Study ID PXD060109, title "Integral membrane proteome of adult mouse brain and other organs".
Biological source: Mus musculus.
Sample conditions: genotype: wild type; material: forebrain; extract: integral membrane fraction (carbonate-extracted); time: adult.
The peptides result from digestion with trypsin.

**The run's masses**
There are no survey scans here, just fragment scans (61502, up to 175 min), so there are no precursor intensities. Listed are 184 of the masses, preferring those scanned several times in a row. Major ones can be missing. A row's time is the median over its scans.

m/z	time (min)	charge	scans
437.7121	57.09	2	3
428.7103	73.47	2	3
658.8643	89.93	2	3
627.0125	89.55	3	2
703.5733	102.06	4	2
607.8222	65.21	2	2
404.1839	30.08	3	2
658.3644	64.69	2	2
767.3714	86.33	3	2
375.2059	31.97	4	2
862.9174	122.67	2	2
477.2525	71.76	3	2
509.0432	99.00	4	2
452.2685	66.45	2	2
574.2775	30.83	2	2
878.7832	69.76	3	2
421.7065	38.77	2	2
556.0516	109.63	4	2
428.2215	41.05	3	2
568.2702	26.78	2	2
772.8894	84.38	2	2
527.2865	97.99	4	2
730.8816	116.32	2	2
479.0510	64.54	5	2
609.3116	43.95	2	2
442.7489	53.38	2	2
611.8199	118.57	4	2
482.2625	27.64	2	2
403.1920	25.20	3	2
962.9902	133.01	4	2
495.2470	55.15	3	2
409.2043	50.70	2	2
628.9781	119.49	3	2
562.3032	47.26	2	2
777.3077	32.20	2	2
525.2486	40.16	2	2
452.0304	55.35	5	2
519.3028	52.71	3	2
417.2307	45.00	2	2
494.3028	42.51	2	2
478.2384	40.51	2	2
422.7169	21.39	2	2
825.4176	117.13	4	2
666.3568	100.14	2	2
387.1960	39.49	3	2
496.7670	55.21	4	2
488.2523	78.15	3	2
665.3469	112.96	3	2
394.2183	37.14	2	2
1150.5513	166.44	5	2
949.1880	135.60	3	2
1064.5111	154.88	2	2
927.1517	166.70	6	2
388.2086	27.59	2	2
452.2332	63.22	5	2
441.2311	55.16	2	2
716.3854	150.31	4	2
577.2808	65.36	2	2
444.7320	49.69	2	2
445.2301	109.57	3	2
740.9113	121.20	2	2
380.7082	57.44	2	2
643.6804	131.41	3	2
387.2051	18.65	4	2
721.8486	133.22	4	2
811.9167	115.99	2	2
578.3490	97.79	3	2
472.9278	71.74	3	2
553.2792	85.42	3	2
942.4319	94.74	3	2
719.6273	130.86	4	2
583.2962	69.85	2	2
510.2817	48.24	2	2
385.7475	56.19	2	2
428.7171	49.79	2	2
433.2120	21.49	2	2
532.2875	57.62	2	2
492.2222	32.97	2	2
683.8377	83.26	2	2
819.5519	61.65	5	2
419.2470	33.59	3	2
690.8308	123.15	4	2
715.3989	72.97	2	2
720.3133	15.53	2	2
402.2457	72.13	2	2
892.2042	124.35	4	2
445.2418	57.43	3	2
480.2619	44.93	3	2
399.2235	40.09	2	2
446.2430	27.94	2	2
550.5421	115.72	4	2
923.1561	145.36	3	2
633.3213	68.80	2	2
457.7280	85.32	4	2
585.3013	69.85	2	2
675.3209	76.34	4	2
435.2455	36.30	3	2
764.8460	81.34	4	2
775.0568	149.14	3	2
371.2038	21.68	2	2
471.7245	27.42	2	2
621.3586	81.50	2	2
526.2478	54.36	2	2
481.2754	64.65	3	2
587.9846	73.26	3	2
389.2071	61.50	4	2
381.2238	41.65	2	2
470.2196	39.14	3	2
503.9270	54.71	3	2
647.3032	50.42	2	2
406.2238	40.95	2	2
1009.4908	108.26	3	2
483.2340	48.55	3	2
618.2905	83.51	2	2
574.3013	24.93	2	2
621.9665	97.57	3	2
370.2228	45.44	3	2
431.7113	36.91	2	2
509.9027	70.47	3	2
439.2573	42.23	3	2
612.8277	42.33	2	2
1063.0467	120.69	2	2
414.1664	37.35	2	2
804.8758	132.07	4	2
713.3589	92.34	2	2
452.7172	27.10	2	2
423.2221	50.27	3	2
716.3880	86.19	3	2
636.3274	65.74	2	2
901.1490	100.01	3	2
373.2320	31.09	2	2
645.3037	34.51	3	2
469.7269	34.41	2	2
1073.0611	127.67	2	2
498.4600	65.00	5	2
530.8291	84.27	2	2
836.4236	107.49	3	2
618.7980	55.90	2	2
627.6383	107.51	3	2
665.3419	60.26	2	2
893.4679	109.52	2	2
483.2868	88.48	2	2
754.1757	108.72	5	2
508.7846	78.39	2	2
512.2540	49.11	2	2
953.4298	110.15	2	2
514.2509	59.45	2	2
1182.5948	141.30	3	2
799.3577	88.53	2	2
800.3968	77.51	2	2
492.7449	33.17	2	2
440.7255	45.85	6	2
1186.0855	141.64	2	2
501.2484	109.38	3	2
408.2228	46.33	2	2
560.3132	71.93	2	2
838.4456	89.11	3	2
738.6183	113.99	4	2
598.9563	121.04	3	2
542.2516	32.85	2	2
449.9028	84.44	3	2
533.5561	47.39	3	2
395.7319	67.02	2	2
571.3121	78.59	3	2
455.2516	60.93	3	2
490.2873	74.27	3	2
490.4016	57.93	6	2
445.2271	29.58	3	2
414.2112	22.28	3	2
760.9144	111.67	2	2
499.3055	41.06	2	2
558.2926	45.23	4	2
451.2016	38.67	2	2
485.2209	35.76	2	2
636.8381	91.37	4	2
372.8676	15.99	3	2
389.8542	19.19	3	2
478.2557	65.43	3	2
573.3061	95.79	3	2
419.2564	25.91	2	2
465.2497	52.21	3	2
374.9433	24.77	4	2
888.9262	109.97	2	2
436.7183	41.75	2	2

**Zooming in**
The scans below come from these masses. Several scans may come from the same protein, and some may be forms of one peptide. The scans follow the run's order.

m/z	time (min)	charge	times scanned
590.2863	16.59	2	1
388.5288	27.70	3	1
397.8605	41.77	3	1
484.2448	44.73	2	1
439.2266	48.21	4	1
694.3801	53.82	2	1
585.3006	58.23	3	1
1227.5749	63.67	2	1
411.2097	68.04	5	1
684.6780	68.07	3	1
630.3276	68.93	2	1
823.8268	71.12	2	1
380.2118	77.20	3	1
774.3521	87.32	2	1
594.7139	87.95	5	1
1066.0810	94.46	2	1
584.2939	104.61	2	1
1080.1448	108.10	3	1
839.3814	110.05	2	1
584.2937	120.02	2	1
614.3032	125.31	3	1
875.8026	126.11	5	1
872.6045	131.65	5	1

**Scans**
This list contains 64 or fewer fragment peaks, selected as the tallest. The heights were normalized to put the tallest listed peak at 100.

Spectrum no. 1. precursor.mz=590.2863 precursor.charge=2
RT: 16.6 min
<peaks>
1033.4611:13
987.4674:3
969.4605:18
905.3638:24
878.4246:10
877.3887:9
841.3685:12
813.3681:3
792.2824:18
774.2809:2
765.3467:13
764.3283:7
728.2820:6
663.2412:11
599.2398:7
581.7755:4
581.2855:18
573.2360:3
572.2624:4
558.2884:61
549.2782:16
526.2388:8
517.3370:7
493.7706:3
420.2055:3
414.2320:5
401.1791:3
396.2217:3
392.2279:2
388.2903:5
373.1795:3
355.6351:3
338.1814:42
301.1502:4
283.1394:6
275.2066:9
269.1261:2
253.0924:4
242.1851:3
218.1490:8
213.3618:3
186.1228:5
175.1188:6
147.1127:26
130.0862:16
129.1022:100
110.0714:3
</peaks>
Peak identities: 147.1127 = y1+ | 275.2066 = y2+ | 388.2903 = y3+ | 517.3370 = y4+ | 401.1791 = b3+ | 663.2412 = b5+ | 792.2824 = b6+ | 905.3638 = b7+ | 1033.4611 = b8+ | 129.1022 = y1-H2O+ | 130.0862 = y1-NH3+ | 877.3887 = y7-NH3+ | 269.1261 = b2-NH3+ | 599.2398 = b5-CH4SO+ | 728.2820 = b6-CH4SO+ | 774.2809 = b6-H2O+ | 841.3685 = b7-CH4SO+ | 969.4605 = b8-CH4SO+ | 373.1795 = a3+ | 558.2884 = precursor-CH4SO++ | 581.2855 = precursor-H2O++ | 581.7755 = precursor-NH3++
Potential peptides: {"ERDM(ox)DELKK": "almost certain, 99%"}
From: Sodium/potassium-transporting ATPase subunit alpha-1 (Atp1a1, Q8VDN2)

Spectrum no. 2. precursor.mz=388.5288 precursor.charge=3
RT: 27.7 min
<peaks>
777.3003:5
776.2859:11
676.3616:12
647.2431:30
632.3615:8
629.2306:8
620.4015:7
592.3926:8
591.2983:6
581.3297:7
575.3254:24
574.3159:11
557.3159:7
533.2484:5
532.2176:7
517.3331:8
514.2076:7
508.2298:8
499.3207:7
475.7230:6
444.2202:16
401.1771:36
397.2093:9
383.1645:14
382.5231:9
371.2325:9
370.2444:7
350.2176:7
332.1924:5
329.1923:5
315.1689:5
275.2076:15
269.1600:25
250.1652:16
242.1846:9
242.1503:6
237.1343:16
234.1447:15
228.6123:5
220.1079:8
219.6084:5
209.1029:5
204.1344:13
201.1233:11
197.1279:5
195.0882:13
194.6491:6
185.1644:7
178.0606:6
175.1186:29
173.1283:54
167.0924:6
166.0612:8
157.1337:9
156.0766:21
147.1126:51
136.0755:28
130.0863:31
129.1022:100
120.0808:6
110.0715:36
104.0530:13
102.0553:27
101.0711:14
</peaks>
Against scan 1, the neutral mass is about 15.99 Da lighter. Recurring here: that scan's b3+, y1+, y2+ and y4+. Moved by the same mass: scan 1's b5+ to 647.2431, b6+ to 776.2859.
Peak identities: 147.1126 = y1+ | 275.2076 = y2+ | 194.6491 = y3++ | 517.3331 = y4+ | 632.3615 = y5+ | 401.1771 = b3+ | 532.2176 = b4+ | 647.2431 = b5+ | 776.2859 = b6+ | 129.1022 = y1-H2O+ | 130.0863 = y1-NH3+ | 499.3207 = y4-H2O+ | 250.1652 = y4-H2O++ | 383.1645 = b3-H2O+ | 514.2076 = b4-H2O+ | 629.2306 = b5-H2O+ | 102.0553 = a1+ | 382.5231 = precursor-H2O+++ | 104.0530 = imm. M
Potential peptides: {"ERDMDELKK": "almost certain, 99%"}
From: Sodium/potassium-transporting ATPase subunit alpha-1 (Atp1a1, Q8VDN2)

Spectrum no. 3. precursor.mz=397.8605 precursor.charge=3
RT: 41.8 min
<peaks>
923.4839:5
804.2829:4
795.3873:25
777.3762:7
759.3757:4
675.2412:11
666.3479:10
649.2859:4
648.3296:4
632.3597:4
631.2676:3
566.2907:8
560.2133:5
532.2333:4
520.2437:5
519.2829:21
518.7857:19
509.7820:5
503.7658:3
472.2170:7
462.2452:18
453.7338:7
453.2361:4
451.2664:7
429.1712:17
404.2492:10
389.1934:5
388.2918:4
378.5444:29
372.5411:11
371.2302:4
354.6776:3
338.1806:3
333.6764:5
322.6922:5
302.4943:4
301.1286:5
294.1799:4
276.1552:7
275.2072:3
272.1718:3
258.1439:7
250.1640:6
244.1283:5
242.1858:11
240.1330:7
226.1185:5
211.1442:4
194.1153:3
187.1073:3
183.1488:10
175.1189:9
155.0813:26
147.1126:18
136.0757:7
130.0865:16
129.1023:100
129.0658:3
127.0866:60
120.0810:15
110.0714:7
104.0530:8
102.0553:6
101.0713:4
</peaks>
Peak identities: no assignments
Potential peptides: unknown

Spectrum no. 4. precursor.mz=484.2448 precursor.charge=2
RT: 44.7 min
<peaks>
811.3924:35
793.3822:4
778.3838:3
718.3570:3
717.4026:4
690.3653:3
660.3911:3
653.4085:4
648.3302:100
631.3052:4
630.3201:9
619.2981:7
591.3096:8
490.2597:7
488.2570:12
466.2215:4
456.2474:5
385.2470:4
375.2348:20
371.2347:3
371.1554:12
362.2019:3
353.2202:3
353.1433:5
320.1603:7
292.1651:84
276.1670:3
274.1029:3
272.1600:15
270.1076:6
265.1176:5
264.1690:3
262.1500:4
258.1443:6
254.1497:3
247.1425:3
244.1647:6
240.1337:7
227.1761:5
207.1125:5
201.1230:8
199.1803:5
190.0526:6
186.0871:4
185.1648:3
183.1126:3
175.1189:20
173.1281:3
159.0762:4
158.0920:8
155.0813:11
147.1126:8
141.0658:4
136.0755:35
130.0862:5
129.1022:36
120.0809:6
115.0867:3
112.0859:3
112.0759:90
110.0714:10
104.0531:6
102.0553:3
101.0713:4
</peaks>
Peak identities: 175.1189 = y1+ | 262.1500 = y2+ | 375.2348 = y3+ | 490.2597 = y4+ | 591.3096 = y5+ | 648.3302 = y6+ | 811.3924 = y7+ | 320.1603 = b2+ | 158.0920 = y1-NH3+ | 630.3201 = y6-H2O+ | 631.3052 = y6-NH3+ | 129.1022 = a1+ | 292.1651 = a2+ | 141.0658 = internal GT-H2O | 159.0762 = internal GT | 173.1281 = internal LS-CO | 183.1126 = internal LS-H2O | 201.1230 = internal LS | 274.1029 = internal GTD | 112.0859 = imm. R-NH3 | 136.0755 = imm. Y
Potential peptides: {"K(fo)YGTDLSR": "more likely than not, 75%", "(fo)-KYGTDLSR": "less likely, 15%"}
These differ only in where the modification sits.
From: Sodium/potassium-transporting ATPase subunit alpha-1 (Atp1a1, Q8VDN2)

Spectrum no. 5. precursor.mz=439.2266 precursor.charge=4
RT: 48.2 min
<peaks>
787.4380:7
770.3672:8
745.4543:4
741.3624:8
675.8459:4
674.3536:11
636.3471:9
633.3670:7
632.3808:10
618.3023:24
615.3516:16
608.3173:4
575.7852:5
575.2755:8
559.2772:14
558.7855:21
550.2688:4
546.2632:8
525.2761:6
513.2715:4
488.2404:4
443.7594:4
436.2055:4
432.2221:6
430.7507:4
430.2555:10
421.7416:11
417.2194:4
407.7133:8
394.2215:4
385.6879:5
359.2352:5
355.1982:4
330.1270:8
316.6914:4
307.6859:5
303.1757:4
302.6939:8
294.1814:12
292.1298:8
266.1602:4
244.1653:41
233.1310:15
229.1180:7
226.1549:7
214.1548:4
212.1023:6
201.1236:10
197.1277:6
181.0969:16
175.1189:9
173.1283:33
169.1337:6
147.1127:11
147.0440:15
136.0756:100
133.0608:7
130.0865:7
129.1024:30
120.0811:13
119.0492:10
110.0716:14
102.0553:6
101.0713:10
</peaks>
Peak identities: 147.1127 = y1+ | 244.1653 = y2+ | 488.2404 = y4+ | 559.2772 = y5+ | 770.3672 = y7+ | 385.6879 = y7++ | 292.1298 = b2+ | 129.1024 = y1-H2O+ | 130.0865 = y1-NH3+ | 226.1549 = y2-H2O+ | 355.1982 = y3-H2O+ | 101.0713 = imm. Q | 102.0553 = imm. E | 110.0716 = imm. H | 136.0756 = imm. Y
Potential peptides: {"YQLSIHKNPNAS(fo)EPK": "highly likely, 90%"}
From: Sodium/potassium-transporting ATPase subunit alpha-1 (Atp1a1, Q8VDN2)

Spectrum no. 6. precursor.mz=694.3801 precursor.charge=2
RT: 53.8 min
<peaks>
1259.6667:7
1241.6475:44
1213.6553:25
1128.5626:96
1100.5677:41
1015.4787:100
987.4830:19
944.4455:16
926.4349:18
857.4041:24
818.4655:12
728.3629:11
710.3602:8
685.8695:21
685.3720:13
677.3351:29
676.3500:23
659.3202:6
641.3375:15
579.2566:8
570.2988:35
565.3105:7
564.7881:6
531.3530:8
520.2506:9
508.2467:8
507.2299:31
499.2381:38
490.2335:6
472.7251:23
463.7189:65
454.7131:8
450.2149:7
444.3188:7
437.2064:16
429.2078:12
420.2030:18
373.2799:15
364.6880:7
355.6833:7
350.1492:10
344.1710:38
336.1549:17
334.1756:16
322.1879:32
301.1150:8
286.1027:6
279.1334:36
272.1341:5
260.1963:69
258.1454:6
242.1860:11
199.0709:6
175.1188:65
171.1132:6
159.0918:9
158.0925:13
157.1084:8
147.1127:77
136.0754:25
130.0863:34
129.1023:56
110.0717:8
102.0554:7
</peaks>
Peak identities: 147.1127 = y1+ | 260.1963 = y2+ | 373.2799 = y3+ | 444.3188 = y4+ | 531.3530 = y5+ | 818.4655 = y8+ | 570.2988 = b6+ | 641.3375 = b7+ | 728.3629 = b8+ | 364.6880 = b8++ | 857.4041 = b9+ | 429.2078 = b9++ | 944.4455 = b10+ | 472.7251 = b10++ | 1015.4787 = b11+ | 508.2467 = b11++ | 1128.5626 = b12+ | 564.7881 = b12++ | 1241.6475 = b13+ | 129.1023 = y1-H2O+ | 130.0863 = y1-NH3+ | 242.1860 = y2-H2O+ | 1213.6553 = y13-H2O+ | 710.3602 = b8-H2O+ | 355.6833 = b8-H2O++ | 420.2030 = b9-H2O++ | 926.4349 = b10-H2O+ | 463.7189 = b10-H2O++ | 499.2381 = b11-H2O++ | 987.4830 = a11+ | 1100.5677 = a12+ | 685.3720 = precursor-H2O++ | 685.8695 = precursor-NH3++ | 171.1132 = internal AV | 102.0554 = imm. E
Potential peptides: {"RAVAGDASESALLK": "almost certain, 99%"}
From: Sodium/potassium-transporting ATPase subunit alpha-1 (Atp1a1, Q8VDN2)

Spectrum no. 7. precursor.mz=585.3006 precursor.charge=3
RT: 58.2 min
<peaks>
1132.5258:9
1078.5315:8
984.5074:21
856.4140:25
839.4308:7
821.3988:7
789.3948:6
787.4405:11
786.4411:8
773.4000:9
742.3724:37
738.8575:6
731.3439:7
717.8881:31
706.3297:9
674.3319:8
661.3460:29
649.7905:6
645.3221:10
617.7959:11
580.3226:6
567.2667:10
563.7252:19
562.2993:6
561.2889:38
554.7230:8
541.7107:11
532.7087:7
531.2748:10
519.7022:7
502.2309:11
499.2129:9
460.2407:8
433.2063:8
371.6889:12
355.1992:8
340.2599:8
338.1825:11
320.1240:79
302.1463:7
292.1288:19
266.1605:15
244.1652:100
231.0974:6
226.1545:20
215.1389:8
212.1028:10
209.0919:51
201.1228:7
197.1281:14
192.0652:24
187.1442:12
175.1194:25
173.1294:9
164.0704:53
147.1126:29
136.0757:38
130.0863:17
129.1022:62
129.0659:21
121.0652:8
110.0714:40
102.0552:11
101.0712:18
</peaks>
Peak identities: 147.1126 = y1+ | 244.1652 = y2+ | 460.2407 = y4+ | 531.2748 = y5+ | 645.3221 = y6+ | 742.3724 = y7+ | 371.6889 = y7++ | 856.4140 = y8+ | 984.5074 = y9+ | 561.2889 = y10++ | 661.3460 = y12++ | 717.8881 = y13++ | 192.0652 = b1+ | 320.1240 = b2+ | 433.2063 = b3+ | 129.1022 = y1-H2O+ | 130.0863 = y1-NH3+ | 226.1545 = y2-H2O+ | 355.1992 = y3-H2O+ | 773.4000 = y14-NH3++ | 502.2309 = b4-H2O+ | 164.0704 = a1+ | 292.1288 = a2+ | 173.1294 = internal LS-CO | 201.1228 = internal LS | 212.1028 = internal NP | 266.1605 = internal HK | 338.1825 = internal SIH | 499.2129 = internal PNASE | 101.0712 = imm. Q | 102.0552 = imm. E | 110.0714 = imm. H | 136.0757 = imm. Y
Potential peptides: {"(fo)-YQLSIHKNPNASEPK": "highly likely, 90%"}
From: Sodium/potassium-transporting ATPase subunit alpha-1 (Atp1a1, Q8VDN2)

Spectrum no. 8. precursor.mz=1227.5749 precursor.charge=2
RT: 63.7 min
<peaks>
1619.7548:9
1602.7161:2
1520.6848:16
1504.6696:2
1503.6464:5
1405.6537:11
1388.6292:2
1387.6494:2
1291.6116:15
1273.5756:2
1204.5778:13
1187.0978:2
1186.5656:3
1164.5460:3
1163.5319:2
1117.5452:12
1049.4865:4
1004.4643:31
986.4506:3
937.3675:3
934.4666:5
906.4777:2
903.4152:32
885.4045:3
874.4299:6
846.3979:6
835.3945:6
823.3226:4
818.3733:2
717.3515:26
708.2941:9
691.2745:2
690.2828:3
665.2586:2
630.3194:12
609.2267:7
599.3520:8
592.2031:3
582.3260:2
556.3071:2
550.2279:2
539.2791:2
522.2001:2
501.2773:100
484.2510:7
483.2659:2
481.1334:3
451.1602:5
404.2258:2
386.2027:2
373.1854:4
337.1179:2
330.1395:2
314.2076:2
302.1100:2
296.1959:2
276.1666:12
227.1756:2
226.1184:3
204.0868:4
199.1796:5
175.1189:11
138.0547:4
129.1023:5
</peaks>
Peak identities: 175.1189 = y1+ | 276.1666 = y2+ | 404.2258 = y3+ | 501.2773 = y4+ | 630.3194 = y5+ | 717.3515 = y6+ | 846.3979 = y7+ | 903.4152 = y8+ | 1004.4643 = y9+ | 1117.5452 = y10+ | 1204.5778 = y11+ | 1291.6116 = y12+ | 1405.6537 = y13+ | 1520.6848 = y14+ | 1619.7548 = y15+ | 874.4299 = y16++ | 227.1756 = b2+ | 314.2076 = b3+ | 556.3071 = b6+ | 835.3945 = b8+ | 934.4666 = b9+ | 1049.4865 = b10+ | 1163.5319 = b11+ | 483.2659 = y4-H2O+ | 484.2510 = y4-NH3+ | 885.4045 = y8-H2O+ | 986.4506 = y9-H2O+ | 1186.5656 = y11-H2O+ | 1387.6494 = y13-H2O+ | 1388.6292 = y13-NH3+ | 1503.6464 = y14-NH3+ | 1602.7161 = y15-NH3+ | 296.1959 = b3-H2O+ | 539.2791 = b6-NH3+ | 690.2828 = b7-NH3+ | 818.3733 = b8-NH3+ | 199.1796 = a2+ | 226.1184 = internal PQ | 330.1395 = internal SANG | 337.1179 = internal GC(triox)K | 386.2027 = internal ISAN | 451.1602 = internal NGC(triox)K
Potential peptides: {"IISANGC(triox)KVDNSSLTGESEPQTR": "highly likely, 85%"}
From: Sodium/potassium-transporting ATPase subunit alpha-1 (Atp1a1, Q8VDN2)

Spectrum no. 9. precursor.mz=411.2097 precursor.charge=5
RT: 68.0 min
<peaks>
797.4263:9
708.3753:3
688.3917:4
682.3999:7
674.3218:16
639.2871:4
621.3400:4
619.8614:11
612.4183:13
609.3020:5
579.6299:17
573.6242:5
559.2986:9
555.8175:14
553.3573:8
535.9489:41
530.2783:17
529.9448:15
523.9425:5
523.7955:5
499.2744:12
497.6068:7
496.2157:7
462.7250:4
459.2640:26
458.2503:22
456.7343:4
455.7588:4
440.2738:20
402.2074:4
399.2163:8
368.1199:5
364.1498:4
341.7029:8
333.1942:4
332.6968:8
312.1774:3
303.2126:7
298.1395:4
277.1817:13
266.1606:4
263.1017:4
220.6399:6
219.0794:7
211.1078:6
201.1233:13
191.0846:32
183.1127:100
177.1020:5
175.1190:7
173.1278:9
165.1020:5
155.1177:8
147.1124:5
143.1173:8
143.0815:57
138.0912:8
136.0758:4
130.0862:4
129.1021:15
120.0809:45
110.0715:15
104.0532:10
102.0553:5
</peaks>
Peak identities: 147.1124 = y1+ | 303.2126 = y2+ | 440.2738 = y3+ | 220.6399 = y3++ | 553.3573 = y4+ | 277.1817 = y4++ | 682.3999 = y5+ | 341.7029 = y5++ | 797.4263 = y6+ | 399.2163 = y6++ | 455.7588 = y7++ | 499.2744 = y8++ | 555.8175 = y9++ | 619.8614 = y10++ | 688.3917 = y11++ | 459.2640 = y11+++ | 497.6068 = y12+++ | 535.9489 = y13+++ | 579.6299 = y14+++ | 129.1021 = y1-H2O+ | 130.0862 = y1-NH3+ | 332.6968 = y5-H2O++ | 211.1078 = b2-H2O+ | 298.1395 = b3-H2O+ | 102.0553 = a1+ | 201.1233 = a2+ | 368.1199 = internal DDH | 496.2157 = internal DDHK | 104.0532 = imm. M | 110.0715 = imm. H
Potential peptides: {"EVSMDDHKLSLDELHRK": "almost certain, 99%"}
From: Sodium/potassium-transporting ATPase subunit alpha-1 (Atp1a1, Q8VDN2)

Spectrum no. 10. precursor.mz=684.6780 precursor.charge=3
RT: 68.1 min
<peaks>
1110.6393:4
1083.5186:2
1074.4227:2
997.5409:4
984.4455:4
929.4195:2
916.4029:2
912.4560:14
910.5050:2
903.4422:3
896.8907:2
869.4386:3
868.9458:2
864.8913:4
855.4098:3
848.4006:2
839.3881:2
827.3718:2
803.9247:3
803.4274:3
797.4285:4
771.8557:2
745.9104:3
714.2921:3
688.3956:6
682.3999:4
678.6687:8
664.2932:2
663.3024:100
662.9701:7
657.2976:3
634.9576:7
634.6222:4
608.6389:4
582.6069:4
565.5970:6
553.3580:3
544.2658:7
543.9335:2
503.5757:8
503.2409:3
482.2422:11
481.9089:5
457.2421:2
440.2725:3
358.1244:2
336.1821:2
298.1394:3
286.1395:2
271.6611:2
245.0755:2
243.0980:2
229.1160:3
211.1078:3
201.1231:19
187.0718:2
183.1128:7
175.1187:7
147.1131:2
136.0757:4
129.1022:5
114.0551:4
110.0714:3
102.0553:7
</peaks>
The same neutral mass as scan 9, in a different charge state and at about the same time. Recurring here: scan 9's y1+, y3+, y4+, y5+, y6+ and y11++.
Peak identities: 147.1131 = y1+ | 440.2725 = y3+ | 553.3580 = y4+ | 682.3999 = y5+ | 797.4285 = y6+ | 910.5050 = y7+ | 997.5409 = y8+ | 1110.6393 = y9+ | 688.3956 = y11++ | 745.9104 = y12++ | 803.4274 = y13++ | 868.9458 = y14++ | 912.4560 = y15++ | 608.6389 = y15+++ | 229.1160 = b2+ | 129.1022 = y1-H2O+ | 903.4422 = y15-H2O++ | 211.1078 = b2-H2O+ | 298.1394 = b3-H2O+ | 102.0553 = a1+ | 201.1231 = a2+ | 678.6687 = precursor-H2O+++ | 110.0714 = imm. H | 803.9247 = y13++ isotope
Potential peptides: {"EVSMDDHKLSLDELHRK": "almost certain, 99%"}
From: Sodium/potassium-transporting ATPase subunit alpha-1 (Atp1a1, Q8VDN2)

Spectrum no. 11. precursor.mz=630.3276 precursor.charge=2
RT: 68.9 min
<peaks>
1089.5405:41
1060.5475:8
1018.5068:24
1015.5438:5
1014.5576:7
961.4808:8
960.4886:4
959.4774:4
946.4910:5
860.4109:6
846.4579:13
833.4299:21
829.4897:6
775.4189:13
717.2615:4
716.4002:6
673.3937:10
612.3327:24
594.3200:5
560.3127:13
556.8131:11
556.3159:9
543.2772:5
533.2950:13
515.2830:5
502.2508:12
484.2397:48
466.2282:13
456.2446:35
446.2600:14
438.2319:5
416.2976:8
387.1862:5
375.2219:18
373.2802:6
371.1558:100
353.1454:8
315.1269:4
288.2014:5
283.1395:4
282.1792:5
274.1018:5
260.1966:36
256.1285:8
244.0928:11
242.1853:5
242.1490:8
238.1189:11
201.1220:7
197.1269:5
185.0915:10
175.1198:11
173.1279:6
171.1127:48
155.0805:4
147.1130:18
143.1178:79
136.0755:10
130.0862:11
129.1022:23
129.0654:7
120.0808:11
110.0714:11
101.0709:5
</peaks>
Peak identities: 147.1130 = y1+ | 260.1966 = y2+ | 373.2802 = y3+ | 775.4189 = y7+ | 846.4579 = y8+ | 961.4808 = y9+ | 1018.5068 = y10+ | 1089.5405 = y11+ | 171.1127 = b2+ | 242.1490 = b3+ | 129.1022 = y1-H2O+ | 130.0862 = y1-NH3+ | 242.1853 = y2-H2O+ | 143.1178 = a2+ | 244.0928 = internal AGD | 315.1269 = internal AGDA
Potential peptides: {"AVAGDAS(fo)ESALLK": "about even, 45%", "AVAGDASES(fo)ALLK": "about even, 45%"}
These differ only in where the modification sits.
From: Sodium/potassium-transporting ATPase subunit alpha-1 (Atp1a1, Q8VDN2)

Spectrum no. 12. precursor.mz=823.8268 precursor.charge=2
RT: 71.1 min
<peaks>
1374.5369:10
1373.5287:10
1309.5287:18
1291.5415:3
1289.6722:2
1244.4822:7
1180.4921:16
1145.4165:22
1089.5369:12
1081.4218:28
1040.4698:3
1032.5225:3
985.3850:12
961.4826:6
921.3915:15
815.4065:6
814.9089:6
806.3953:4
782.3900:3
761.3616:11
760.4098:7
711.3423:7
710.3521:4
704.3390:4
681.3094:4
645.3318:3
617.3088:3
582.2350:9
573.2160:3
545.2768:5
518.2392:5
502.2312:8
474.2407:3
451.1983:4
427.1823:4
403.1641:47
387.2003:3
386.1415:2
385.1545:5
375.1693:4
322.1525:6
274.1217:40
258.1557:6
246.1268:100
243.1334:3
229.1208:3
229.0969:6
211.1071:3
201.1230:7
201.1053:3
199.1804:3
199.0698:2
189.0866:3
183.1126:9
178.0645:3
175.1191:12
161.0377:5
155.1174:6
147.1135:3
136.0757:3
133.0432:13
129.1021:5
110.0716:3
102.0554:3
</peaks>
Peak identities: 175.1191 = y1+ | 322.1525 = y2+ | 451.1983 = y3+ | 582.2350 = y4+ | 681.3094 = y5+ | 985.3850 = y8+ | 1145.4165 = y9+ | 573.2160 = y9++ | 1244.4822 = y10+ | 1373.5287 = y11+ | 274.1217 = b2+ | 403.1641 = b3+ | 502.2312 = b4+ | 258.1557 = y2-CH4SO+ | 387.2003 = y3-CH4SO+ | 518.2392 = y4-CH4SO+ | 617.3088 = y5-CH4SO+ | 704.3390 = y6-CH4SO+ | 761.3616 = y7-CH4SO+ | 921.3915 = y8-CH4SO+ | 1081.4218 = y9-CH4SO+ | 1180.4921 = y10-CH4SO+ | 1309.5287 = y11-CH4SO+ | 385.1545 = b3-H2O+ | 133.0432 = a1+ | 246.1268 = a2+ | 375.1693 = a3+ | 474.2407 = a4+ | 243.1334 = internal IE | 102.0554 = imm. E | 1374.5369 = y11+ isotope
Potential peptides: {"C(cam)IEVC(cam)C(cam)GSVMEM(ox)R": "almost certain, 99%"}
From: Sodium/potassium-transporting ATPase subunit alpha-1 (Atp1a1, Q8VDN2)
Apparently also in the isolation window: EVESIGAHLNAYSTR, charge 2, m/z 823.91; its peaks: 711.3423 = y6+ | 961.4826 = y8+ | 1032.5225 = y9+ | 1089.5369 = y10+

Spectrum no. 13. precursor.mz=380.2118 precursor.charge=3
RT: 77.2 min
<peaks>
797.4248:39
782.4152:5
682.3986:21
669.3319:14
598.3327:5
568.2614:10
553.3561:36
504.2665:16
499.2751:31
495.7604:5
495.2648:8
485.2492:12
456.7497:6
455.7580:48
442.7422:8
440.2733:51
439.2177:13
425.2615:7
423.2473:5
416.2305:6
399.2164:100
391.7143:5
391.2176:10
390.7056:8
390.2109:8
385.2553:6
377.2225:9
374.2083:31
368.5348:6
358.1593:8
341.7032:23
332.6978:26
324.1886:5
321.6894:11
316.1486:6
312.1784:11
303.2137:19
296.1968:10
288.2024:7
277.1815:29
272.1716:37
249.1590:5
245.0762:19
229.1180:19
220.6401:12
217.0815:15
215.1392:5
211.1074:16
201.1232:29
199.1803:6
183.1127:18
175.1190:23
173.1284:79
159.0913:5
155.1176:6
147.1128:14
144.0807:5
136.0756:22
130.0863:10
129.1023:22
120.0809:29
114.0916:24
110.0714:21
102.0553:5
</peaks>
Against scan 9, this peptide measures about 913.40 Da lighter. The peaks in common include that scan's y4+, y4++, y5+, y5++, y6+, y6++, y7++ and y8++.
Peak identities: 147.1128 = y1+ | 303.2137 = y2+ | 440.2733 = y3+ | 220.6401 = y3++ | 553.3561 = y4+ | 277.1815 = y4++ | 682.3986 = y5+ | 341.7032 = y5++ | 797.4248 = y6+ | 399.2164 = y6++ | 455.7580 = y7++ | 499.2751 = y8++ | 229.1180 = b2+ | 129.1023 = y1-H2O+ | 130.0863 = y1-NH3+ | 423.2473 = y3-NH3+ | 332.6978 = y5-H2O++ | 390.2109 = y6-H2O++ | 390.7056 = y6-NH3++ | 211.1074 = b2-H2O+ | 324.1886 = b3-H2O+ | 439.2177 = b4-H2O+ | 568.2614 = b5-H2O+ | 114.0916 = a1+ | 201.1232 = a2+ | 374.2083 = precursor-H2O+++ | 217.0815 = internal DE-CO | 245.0762 = internal DE | 316.1486 = internal SLD | 358.1593 = internal LDE | 102.0553 = imm. E | 110.0714 = imm. H
Potential peptides: {"(fo)-LSLDELHRK": "highly likely, 85%"}
From: Sodium/potassium-transporting ATPase subunit alpha-1 (Atp1a1, Q8VDN2)

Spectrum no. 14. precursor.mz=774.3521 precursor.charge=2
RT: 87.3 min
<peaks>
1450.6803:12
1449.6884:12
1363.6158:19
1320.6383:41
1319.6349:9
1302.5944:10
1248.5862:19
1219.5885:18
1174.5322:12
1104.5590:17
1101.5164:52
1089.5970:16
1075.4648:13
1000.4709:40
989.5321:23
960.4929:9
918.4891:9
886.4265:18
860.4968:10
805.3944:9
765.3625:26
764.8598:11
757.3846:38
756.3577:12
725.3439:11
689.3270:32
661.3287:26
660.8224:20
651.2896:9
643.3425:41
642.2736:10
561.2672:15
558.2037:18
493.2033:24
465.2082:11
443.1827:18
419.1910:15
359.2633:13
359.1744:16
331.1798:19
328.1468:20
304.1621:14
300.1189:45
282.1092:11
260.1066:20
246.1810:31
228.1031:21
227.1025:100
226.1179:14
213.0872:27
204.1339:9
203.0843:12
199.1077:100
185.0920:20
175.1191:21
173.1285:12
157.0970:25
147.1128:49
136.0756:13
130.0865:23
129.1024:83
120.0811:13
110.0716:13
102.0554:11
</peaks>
Peak identities: 175.1191 = y1+ | 304.1621 = y2+ | 643.3425 = y5+ | 757.3846 = y6+ | 886.4265 = y7+ | 1000.4709 = y8+ | 1101.5164 = y9+ | 1248.5862 = y10+ | 1363.6158 = y11+ | 185.0920 = b2+ | 300.1189 = b3+ | 282.1092 = b3-H2O+ | 157.0970 = a2+ | 102.0554 = imm. E | 120.0811 = imm. F
Potential peptides: {"SPDFTNENPLET(fo)R": "highly likely, 90%"}
From: Sodium/potassium-transporting ATPase subunit alpha-1 (Atp1a1, Q8VDN2)

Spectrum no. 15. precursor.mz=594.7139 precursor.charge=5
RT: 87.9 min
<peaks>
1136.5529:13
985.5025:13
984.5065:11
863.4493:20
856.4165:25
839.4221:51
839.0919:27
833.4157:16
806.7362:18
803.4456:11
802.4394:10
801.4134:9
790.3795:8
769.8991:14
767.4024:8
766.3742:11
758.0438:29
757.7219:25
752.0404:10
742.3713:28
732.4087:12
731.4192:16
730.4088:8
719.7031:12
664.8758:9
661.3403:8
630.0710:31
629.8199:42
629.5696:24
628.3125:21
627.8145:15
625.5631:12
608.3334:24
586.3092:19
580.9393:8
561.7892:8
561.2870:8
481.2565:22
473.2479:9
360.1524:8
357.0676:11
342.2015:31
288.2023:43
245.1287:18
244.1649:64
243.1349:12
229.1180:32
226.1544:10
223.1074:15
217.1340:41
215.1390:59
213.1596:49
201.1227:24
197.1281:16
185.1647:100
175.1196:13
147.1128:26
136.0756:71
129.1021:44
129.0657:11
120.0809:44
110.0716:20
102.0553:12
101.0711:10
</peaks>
Peak identities: 147.1128 = y1+ | 244.1649 = y2+ | 742.3713 = y7+ | 856.4165 = y8+ | 984.5065 = y9+ | 561.2870 = y10++ | 661.3403 = y12++ | 863.4493 = y15++ | 757.7219 = y20+++ | 806.7362 = y21+++ | 839.0919 = y22+++ | 213.1596 = b2+ | 342.2015 = b3+ | 129.1021 = y1-H2O+ | 226.1544 = y2-H2O+ | 185.1647 = a2+ | 201.1227 = internal LS | 215.1390 = internal EI-CO | 217.1340 = internal PF-CO | 229.1180 = internal VE | 243.1349 = internal EI | 245.1287 = internal PF | 360.1524 = internal PFN(deam) | 101.0711 = imm. Q | 102.0553 = imm. E | 110.0716 = imm. H | 120.0809 = imm. F | 136.0756 = imm. Y | 561.7892 = y10++ isotope | 839.4221 = y22+++ isotope | 985.5025 = y9+ isotope
Potential peptides: {"IVEIPFN(deam)STNKYQLSIHKNPNASEPK": "about even, 50%", "IVEIPFNSTN(deam)KYQLSIHKNPNASEPK": "about even, 40%"}
These differ only in where the modification sits.
From: Sodium/potassium-transporting ATPase subunit alpha-1 (Atp1a1, Q8VDN2)

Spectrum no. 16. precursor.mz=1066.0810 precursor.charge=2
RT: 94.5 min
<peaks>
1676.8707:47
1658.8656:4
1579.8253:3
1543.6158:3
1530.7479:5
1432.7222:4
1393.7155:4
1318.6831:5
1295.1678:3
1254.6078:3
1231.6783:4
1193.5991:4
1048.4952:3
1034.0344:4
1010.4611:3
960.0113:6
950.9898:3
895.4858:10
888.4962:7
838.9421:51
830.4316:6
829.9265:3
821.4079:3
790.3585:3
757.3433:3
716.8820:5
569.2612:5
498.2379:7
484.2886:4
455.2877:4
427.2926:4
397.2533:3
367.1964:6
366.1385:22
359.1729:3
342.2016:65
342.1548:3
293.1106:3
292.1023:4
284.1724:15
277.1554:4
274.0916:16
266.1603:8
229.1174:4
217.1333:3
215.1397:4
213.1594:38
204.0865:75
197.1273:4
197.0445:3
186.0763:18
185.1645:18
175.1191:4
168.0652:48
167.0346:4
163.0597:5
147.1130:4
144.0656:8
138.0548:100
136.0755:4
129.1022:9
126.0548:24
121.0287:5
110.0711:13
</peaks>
Peak identities: 147.1130 = y1+ | 284.1724 = y2+ | 397.2533 = y3+ | 484.2886 = y4+ | 888.4962 = y7+ | 1231.6783 = y10+ | 716.8820 = y12++ | 1579.8253 = y13+ | 1676.8707 = y14+ | 838.9421 = y14++ | 895.4858 = y15++ | 960.0113 = y16++ | 213.1594 = b2+ | 342.2016 = b3+ | 455.2877 = b4+ | 129.1022 = y1-H2O+ | 266.1603 = y2-H2O+ | 1658.8656 = y14-H2O+ | 830.4316 = y14-NH3++ | 185.1645 = a2+ | 427.2926 = a4+ | 229.1174 = internal VE | 359.1729 = internal PFN | 110.0711 = imm. H | 136.0755 = imm. Y
Potential peptides: {"IVEIPFNSTNKYQLSIHK": "almost certain, 99%"}
From: Sodium/potassium-transporting ATPase subunit alpha-1 (Atp1a1, Q8VDN2)

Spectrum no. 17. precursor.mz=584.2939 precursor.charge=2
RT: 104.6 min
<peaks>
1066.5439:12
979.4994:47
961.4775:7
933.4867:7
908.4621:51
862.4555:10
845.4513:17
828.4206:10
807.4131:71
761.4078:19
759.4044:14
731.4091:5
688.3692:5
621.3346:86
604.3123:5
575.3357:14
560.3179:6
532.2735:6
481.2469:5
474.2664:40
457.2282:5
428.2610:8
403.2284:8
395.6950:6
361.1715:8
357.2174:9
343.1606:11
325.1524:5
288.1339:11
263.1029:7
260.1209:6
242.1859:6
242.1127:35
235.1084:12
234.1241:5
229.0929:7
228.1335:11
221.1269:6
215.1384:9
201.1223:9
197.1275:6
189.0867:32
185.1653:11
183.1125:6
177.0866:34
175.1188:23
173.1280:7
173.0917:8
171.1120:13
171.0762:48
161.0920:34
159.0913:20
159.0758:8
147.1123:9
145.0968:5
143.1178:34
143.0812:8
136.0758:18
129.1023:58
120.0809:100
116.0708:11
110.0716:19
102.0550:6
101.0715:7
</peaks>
Peak identities: 175.1188 = y1+ | 403.2284 = y3+ | 474.2664 = y4+ | 621.3346 = y5+ | 807.4131 = y6+ | 908.4621 = y7+ | 979.4994 = y8+ | 189.0867 = b2+ | 260.1209 = b3+ | 361.1715 = b4+ | 604.3123 = y5-NH3+ | 395.6950 = y6-NH3++ | 481.2469 = y8-H2O++ | 171.0762 = b2-H2O+ | 242.1127 = b3-H2O+ | 343.1606 = b4-H2O+ | 161.0920 = a2+ | 145.0968 = internal AT-CO | 159.0758 = internal SA | 173.0917 = internal AT | 288.1339 = internal TW | 120.0809 = imm. F | 159.0913 = imm. W
Potential peptides: {"TSATWFALS(fo)R": "highly likely, 90%"}
From: Sodium/potassium-transporting ATPase subunit alpha-1 (Atp1a1, Q8VDN2)

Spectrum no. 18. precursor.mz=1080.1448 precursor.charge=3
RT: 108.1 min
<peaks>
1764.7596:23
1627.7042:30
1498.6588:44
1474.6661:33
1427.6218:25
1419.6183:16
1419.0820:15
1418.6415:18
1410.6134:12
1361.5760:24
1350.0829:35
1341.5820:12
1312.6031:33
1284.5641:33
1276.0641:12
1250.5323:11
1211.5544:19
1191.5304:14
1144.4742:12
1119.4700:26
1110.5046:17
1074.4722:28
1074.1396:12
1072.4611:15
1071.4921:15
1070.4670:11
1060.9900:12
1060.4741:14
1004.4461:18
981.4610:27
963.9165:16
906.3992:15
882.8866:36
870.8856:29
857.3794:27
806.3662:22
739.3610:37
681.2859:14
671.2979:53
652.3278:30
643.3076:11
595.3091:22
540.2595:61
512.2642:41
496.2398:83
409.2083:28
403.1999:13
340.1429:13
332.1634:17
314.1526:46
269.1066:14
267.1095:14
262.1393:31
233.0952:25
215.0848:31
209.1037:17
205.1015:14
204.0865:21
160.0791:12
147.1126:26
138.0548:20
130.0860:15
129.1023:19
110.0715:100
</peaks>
Peak identities: 147.1126 = y1+ | 262.1393 = y2+ | 409.2083 = y3+ | 496.2398 = y4+ | 595.3091 = y5+ | 652.3278 = y6+ | 739.3610 = y7+ | 981.4610 = y9+ | 1110.5046 = y10+ | 1211.5544 = y11+ | 1312.6031 = y12+ | 1427.6218 = y13+ | 1498.6588 = y14+ | 1627.7042 = y15+ | 1764.7596 = y16+ | 882.8866 = y16++ | 1060.4741 = y19++ | 1191.5304 = y21++ | 1284.5641 = y22++ | 1350.0829 = y23++ | 233.0952 = b2+ | 332.1634 = b3+ | 403.1999 = b4+ | 540.2595 = b5+ | 671.2979 = b6+ | 857.3794 = b7+ | 1004.4461 = b8+ | 1119.4700 = b9+ | 1361.5760 = b11+ | 681.2859 = b11++ | 1474.6661 = b12+ | 806.3662 = b13++ | 870.8856 = b14++ | 906.3992 = b15++ | 963.9165 = b16++ | 1250.5323 = b21++ | 129.1023 = y1-H2O+ | 130.0860 = y1-NH3+ | 1410.6134 = y13-NH3+ | 1276.0641 = y22-NH3++ | 1341.5820 = y23-NH3++ | 215.0848 = b2-H2O+ | 314.1526 = b3-H2O+ | 205.1015 = a2+ | 512.2642 = a5+ | 643.3076 = a6+ | 1074.1396 = precursor-H2O+++ | 1074.4722 = precursor-NH3+++ | 209.1037 = internal AH | 267.1095 = internal HE | 269.1066 = internal HM | 340.1429 = internal AHM | 110.0715 = imm. H
Potential peptides: {"MTVAHMWFDNQIHEADTTENQSGVSFDK": "almost certain, 99%"}
From: Sodium/potassium-transporting ATPase subunit alpha-1 (Atp1a1, Q8VDN2)

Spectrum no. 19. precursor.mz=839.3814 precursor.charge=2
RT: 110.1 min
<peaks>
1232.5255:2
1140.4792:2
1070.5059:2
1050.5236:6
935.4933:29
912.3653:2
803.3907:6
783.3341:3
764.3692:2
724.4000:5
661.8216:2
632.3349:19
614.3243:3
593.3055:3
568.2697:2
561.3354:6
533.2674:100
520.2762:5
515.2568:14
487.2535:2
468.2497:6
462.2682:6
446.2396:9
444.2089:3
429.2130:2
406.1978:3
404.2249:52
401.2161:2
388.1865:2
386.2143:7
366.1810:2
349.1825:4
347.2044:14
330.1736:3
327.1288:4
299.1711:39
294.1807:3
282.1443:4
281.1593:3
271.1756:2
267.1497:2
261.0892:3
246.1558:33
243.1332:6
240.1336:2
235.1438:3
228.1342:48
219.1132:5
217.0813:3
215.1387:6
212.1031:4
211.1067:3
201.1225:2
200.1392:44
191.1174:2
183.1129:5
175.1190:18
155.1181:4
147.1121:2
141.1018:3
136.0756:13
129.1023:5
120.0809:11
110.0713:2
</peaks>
Peak identities: 175.1190 = y1+ | 246.1558 = y2+ | 347.2044 = y3+ | 404.2249 = y4+ | 533.2674 = y5+ | 632.3349 = y6+ | 783.3341 = y7+ | 1232.5255 = y11+ | 228.1342 = b2+ | 299.1711 = b3+ | 446.2396 = b4+ | 593.3055 = b5+ | 330.1736 = y3-NH3+ | 386.2143 = y4-H2O+ | 515.2568 = y5-H2O+ | 614.3243 = y6-H2O+ | 211.1067 = b2-NH3+ | 281.1593 = b3-H2O+ | 282.1443 = b3-NH3+ | 429.2130 = b4-NH3+ | 200.1392 = a2+ | 271.1756 = a3+ | 191.1174 = internal AF-CO | 219.1132 = internal AF | 366.1810 = internal AFF | 120.0809 = imm. F
Potential peptides: {"NIAFFSTNC(triox)VEGTAR": "highly likely, 90%"}
From: Sodium/potassium-transporting ATPase subunit alpha-1 (Atp1a1, Q8VDN2)

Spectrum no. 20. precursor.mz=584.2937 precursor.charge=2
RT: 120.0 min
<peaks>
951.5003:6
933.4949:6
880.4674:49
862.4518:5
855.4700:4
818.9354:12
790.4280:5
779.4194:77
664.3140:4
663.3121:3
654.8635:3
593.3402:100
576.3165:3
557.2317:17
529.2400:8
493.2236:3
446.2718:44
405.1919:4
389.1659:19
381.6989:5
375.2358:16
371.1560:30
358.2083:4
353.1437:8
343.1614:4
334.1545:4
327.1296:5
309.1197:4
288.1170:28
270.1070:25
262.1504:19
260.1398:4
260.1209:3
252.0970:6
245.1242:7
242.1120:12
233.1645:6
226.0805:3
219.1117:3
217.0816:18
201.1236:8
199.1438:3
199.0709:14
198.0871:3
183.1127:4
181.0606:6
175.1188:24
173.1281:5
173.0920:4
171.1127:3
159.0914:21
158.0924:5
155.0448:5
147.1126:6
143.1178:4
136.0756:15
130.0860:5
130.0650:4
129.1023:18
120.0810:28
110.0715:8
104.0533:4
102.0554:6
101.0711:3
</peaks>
Peak identities: 175.1188 = y1+ | 262.1504 = y2+ | 375.2358 = y3+ | 446.2718 = y4+ | 593.3402 = y5+ | 779.4194 = y6+ | 880.4674 = y7+ | 951.5003 = y8+ | 217.0816 = b2+ | 288.1170 = b3+ | 389.1659 = b4+ | 158.0924 = y1-NH3+ | 245.1242 = y2-NH3+ | 358.2083 = y3-NH3+ | 576.3165 = y5-NH3+ | 381.6989 = y6-NH3++ | 862.4518 = y7-H2O+ | 933.4949 = y8-H2O+ | 199.0709 = b2-H2O+ | 270.1070 = b3-H2O+ | 371.1560 = b4-H2O+ | 557.2317 = b5-H2O+ | 102.0554 = a1+ | 260.1209 = a3+ | 173.0920 = internal AT | 173.1281 = internal LS-CO | 183.1127 = internal LS-H2O | 201.1236 = internal LS | 219.1117 = internal FA | 334.1545 = internal WF | 405.1919 = internal WFA | 120.0810 = imm. F | 159.0914 = imm. W
Potential peptides: {"(fo)-TSATWFALSR": "more likely than not, 80%", "TS(fo)ATWFALSR": "less likely, 5%"}
These differ only in where the modification sits.
From: Sodium/potassium-transporting ATPase subunit alpha-1 (Atp1a1, Q8VDN2)

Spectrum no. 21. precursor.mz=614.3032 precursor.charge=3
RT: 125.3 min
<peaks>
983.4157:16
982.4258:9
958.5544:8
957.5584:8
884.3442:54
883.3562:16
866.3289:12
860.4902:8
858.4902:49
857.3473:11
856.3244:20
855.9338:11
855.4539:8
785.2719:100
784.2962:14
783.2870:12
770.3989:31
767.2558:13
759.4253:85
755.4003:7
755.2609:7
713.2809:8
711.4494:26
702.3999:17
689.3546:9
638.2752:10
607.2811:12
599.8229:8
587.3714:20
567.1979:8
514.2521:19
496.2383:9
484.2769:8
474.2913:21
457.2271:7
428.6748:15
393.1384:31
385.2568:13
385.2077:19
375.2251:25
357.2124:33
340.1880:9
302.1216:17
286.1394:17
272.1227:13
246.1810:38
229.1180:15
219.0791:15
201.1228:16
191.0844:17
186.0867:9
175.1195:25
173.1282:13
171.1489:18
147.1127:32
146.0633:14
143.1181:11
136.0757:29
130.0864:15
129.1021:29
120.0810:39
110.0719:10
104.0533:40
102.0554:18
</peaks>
Peak identities: 147.1127 = y1+ | 246.1810 = y2+ | 375.2251 = y3+ | 474.2913 = y4+ | 587.3714 = y5+ | 702.3999 = y6+ | 759.4253 = y7+ | 858.4902 = y8+ | 957.5584 = y9+ | 219.0791 = b2+ | 785.2719 = b7+ | 884.3442 = b8+ | 983.4157 = b9+ | 129.1021 = y1-H2O+ | 130.0864 = y1-NH3+ | 357.2124 = y3-H2O+ | 689.3546 = y13-H2O++ | 767.2558 = b7-H2O+ | 866.3289 = b8-H2O+ | 191.0844 = a2+ | 173.1282 = internal SI-CO | 186.0867 = internal NA | 201.1228 = internal SI | 229.1180 = internal DL | 272.1227 = internal VGD | 286.1394 = internal GDL | 385.2077 = internal VGDL | 457.2271 = internal DLVE | 102.0554 = imm. E | 104.0533 = imm. M | 958.5544 = y9+ isotope
Potential peptides: {"MSINAEDVVVGDLVEVK and an aluminium ion in place of three protons (+23.958 Da), position not fixed by the fragments": "highly likely, 90%"}
From: Sodium/potassium-transporting ATPase subunit alpha-1 (Atp1a1, Q8VDN2)

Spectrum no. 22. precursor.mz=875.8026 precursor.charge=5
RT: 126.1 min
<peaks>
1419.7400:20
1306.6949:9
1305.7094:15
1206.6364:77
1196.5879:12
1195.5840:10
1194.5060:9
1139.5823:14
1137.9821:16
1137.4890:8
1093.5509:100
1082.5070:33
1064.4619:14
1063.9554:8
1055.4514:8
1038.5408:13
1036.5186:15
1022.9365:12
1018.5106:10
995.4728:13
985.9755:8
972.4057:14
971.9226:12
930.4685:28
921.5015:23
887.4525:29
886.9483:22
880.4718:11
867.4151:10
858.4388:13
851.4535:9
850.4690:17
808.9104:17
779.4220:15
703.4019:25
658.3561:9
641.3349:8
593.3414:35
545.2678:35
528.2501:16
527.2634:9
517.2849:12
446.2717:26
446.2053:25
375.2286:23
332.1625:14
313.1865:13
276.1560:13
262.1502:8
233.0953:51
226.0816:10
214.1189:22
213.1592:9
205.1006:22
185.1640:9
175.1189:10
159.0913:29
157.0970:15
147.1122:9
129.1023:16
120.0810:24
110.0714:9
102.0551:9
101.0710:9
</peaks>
Peak identities: 175.1189 = y1+ | 262.1502 = y2+ | 375.2286 = y3+ | 446.2717 = y4+ | 593.3414 = y5+ | 779.4220 = y6+ | 880.4718 = y7+ | 1038.5408 = y9+ | 1139.5823 = y10+ | 808.9104 = y14++ | 858.4388 = y15++ | 886.9483 = y16++ | 930.4685 = y17++ | 233.0953 = b2+ | 332.1625 = b3+ | 971.9226 = b16++ | 1137.4890 = b19++ | 1194.5060 = b20++ | 985.9755 = y18-NH3++ | 1063.9554 = b18-H2O++ | 1064.4619 = b18-NH3++ | 205.1006 = a2+ | 446.2053 = internal SATW | 101.0710 = imm. Q | 102.0551 = imm. E | 110.0714 = imm. H | 120.0810 = imm. F | 159.0913 = imm. W | 887.4525 = y16++ isotope | 1137.9821 = b19++ isotope
Potential peptides: {"MTVAHM(ox)WFDNQIHEADTTENQSGVSFDKTSATWFALSR": "highly likely, 90%"}
From: Sodium/potassium-transporting ATPase subunit alpha-1 (Atp1a1, Q8VDN2)

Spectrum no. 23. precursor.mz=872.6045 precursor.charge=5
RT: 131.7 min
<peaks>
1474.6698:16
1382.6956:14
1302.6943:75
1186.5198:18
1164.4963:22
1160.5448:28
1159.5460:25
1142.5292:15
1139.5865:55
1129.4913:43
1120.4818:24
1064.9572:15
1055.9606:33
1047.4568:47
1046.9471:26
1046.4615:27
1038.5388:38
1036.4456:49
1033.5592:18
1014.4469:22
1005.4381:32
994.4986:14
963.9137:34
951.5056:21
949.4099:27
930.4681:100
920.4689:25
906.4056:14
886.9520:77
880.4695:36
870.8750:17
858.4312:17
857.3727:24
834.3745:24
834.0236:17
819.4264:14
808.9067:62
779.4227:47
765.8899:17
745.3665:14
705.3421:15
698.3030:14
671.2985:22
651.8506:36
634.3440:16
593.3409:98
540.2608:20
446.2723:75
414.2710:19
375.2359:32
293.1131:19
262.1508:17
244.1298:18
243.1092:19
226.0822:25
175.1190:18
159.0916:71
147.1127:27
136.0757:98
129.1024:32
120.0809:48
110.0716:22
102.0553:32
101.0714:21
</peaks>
Against scan 22, the neutral mass is about 15.99 Da lighter. The peaks in common include scan 22's y6+, y7+, y9+, y10+, y14++, y15++, y16++ and y17++. Shifted by that mass, divided by the ion's charge: that scan's b16++ to 963.9137, b19++ to 1129.4913, b20++ to 1186.5198.
Peak identities: 175.1190 = y1+ | 262.1508 = y2+ | 375.2359 = y3+ | 446.2723 = y4+ | 593.3409 = y5+ | 779.4227 = y6+ | 880.4695 = y7+ | 951.5056 = y8+ | 1038.5388 = y9+ | 1139.5865 = y10+ | 634.3440 = y11++ | 1382.6956 = y12+ | 808.9067 = y14++ | 858.4312 = y15++ | 886.9520 = y16++ | 930.4681 = y17++ | 994.4986 = y18++ | 540.2608 = b5+ | 671.2985 = b6+ | 857.3727 = b7+ | 1474.6698 = b12+ | 870.8750 = b14++ | 906.4056 = b15++ | 963.9137 = b16++ | 1014.4469 = b17++ | 1064.9572 = b18++ | 1129.4913 = b19++ | 1186.5198 = b20++ | 834.0236 = b21+++ | 1005.4381 = b17-H2O++ | 1055.9606 = b18-H2O++ | 1120.4818 = b19-H2O++ | 243.1092 = internal NQ | 244.1298 = internal DK | 101.0714 = imm. Q | 102.0553 = imm. E | 110.0716 = imm. H | 120.0809 = imm. F | 159.0916 = imm. W
Potential peptides: {"MTVAHMWFDNQIHEADTTENQSGVSFDKTSATWFALSR": "almost certain, 99%"}
From: Sodium/potassium-transporting ATPase subunit alpha-1 (Atp1a1, Q8VDN2)
Apparently also in the isolation window: SPWNFLGDELYEQSDEEQDSVK, charge 3, m/z 872.39; its peaks: 147.1127 = y1+ | 705.3421 = y6+ | 745.3665 = b6+ | 949.4099 = y8+ | 1036.4456 = y9+ | 1046.4615 = b9+ | 1159.5460 = b10+ | 1164.4963 = y10+

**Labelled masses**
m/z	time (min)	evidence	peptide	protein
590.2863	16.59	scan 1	ERDM(ox)DELKK	Atp1a1
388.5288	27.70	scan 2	ERDMDELKK	Atp1a1
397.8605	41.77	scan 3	no label	-
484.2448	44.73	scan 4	K(fo)YGTDLSR (site uncertain)	Atp1a1
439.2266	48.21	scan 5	YQLSIHKNPNAS(fo)EPK	Atp1a1
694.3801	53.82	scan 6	RAVAGDASESALLK	Atp1a1
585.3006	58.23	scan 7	(fo)-YQLSIHKNPNASEPK	Atp1a1
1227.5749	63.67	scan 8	IISANGC(triox)KVDNSSLTGESEPQTR	Atp1a1
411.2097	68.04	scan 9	EVSMDDHKLSLDELHRK	Atp1a1
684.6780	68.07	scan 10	EVSMDDHKLSLDELHRK	Atp1a1
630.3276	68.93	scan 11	AVAGDAS(fo)ESALLK (site uncertain)	Atp1a1
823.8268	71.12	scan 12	C(cam)IEVC(cam)C(cam)GSVMEM(ox)R	Atp1a1
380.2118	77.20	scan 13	(fo)-LSLDELHRK	Atp1a1
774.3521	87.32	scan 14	SPDFTNENPLET(fo)R	Atp1a1
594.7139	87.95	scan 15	IVEIPFN(deam)STNKYQLSIHKNPNASEPK (site uncertain)	Atp1a1
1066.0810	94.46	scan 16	IVEIPFNSTNKYQLSIHK	Atp1a1
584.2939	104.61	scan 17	TSATWFALS(fo)R	Atp1a1
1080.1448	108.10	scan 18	MTVAHMWFDNQIHEADTTENQSGVSFDK	Atp1a1
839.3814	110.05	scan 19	NIAFFSTNC(triox)VEGTAR	Atp1a1
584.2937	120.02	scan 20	(fo)-TSATWFALSR (site uncertain)	Atp1a1
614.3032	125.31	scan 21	MSINAEDVVVGDLVEVK plus an aluminium ion in place of three protons (+23.958 Da), site not determined	Atp1a1
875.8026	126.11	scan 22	MTVAHM(ox)WFDNQIHEADTTENQSGVSFDKTSATWFALSR	Atp1a1
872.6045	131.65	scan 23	MTVAHMWFDNQIHEADTTENQSGVSFDKTSATWFALSR	Atp1a1

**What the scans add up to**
- Scans 1, 2, 4, 5, 6, 7, 8, 9, 10, 11, 12, 13, 14, 15, 16, 17, 18, 19, 20, 21, 22 and 23: 17 peptides of Sodium/potassium-transporting ATPase subunit alpha-1 (Atp1a1, Q8VDN2). These scans cover residues 29-61, 178-194, 205-255, 386-423, 445-471 and 477-502 of its 1023 residues.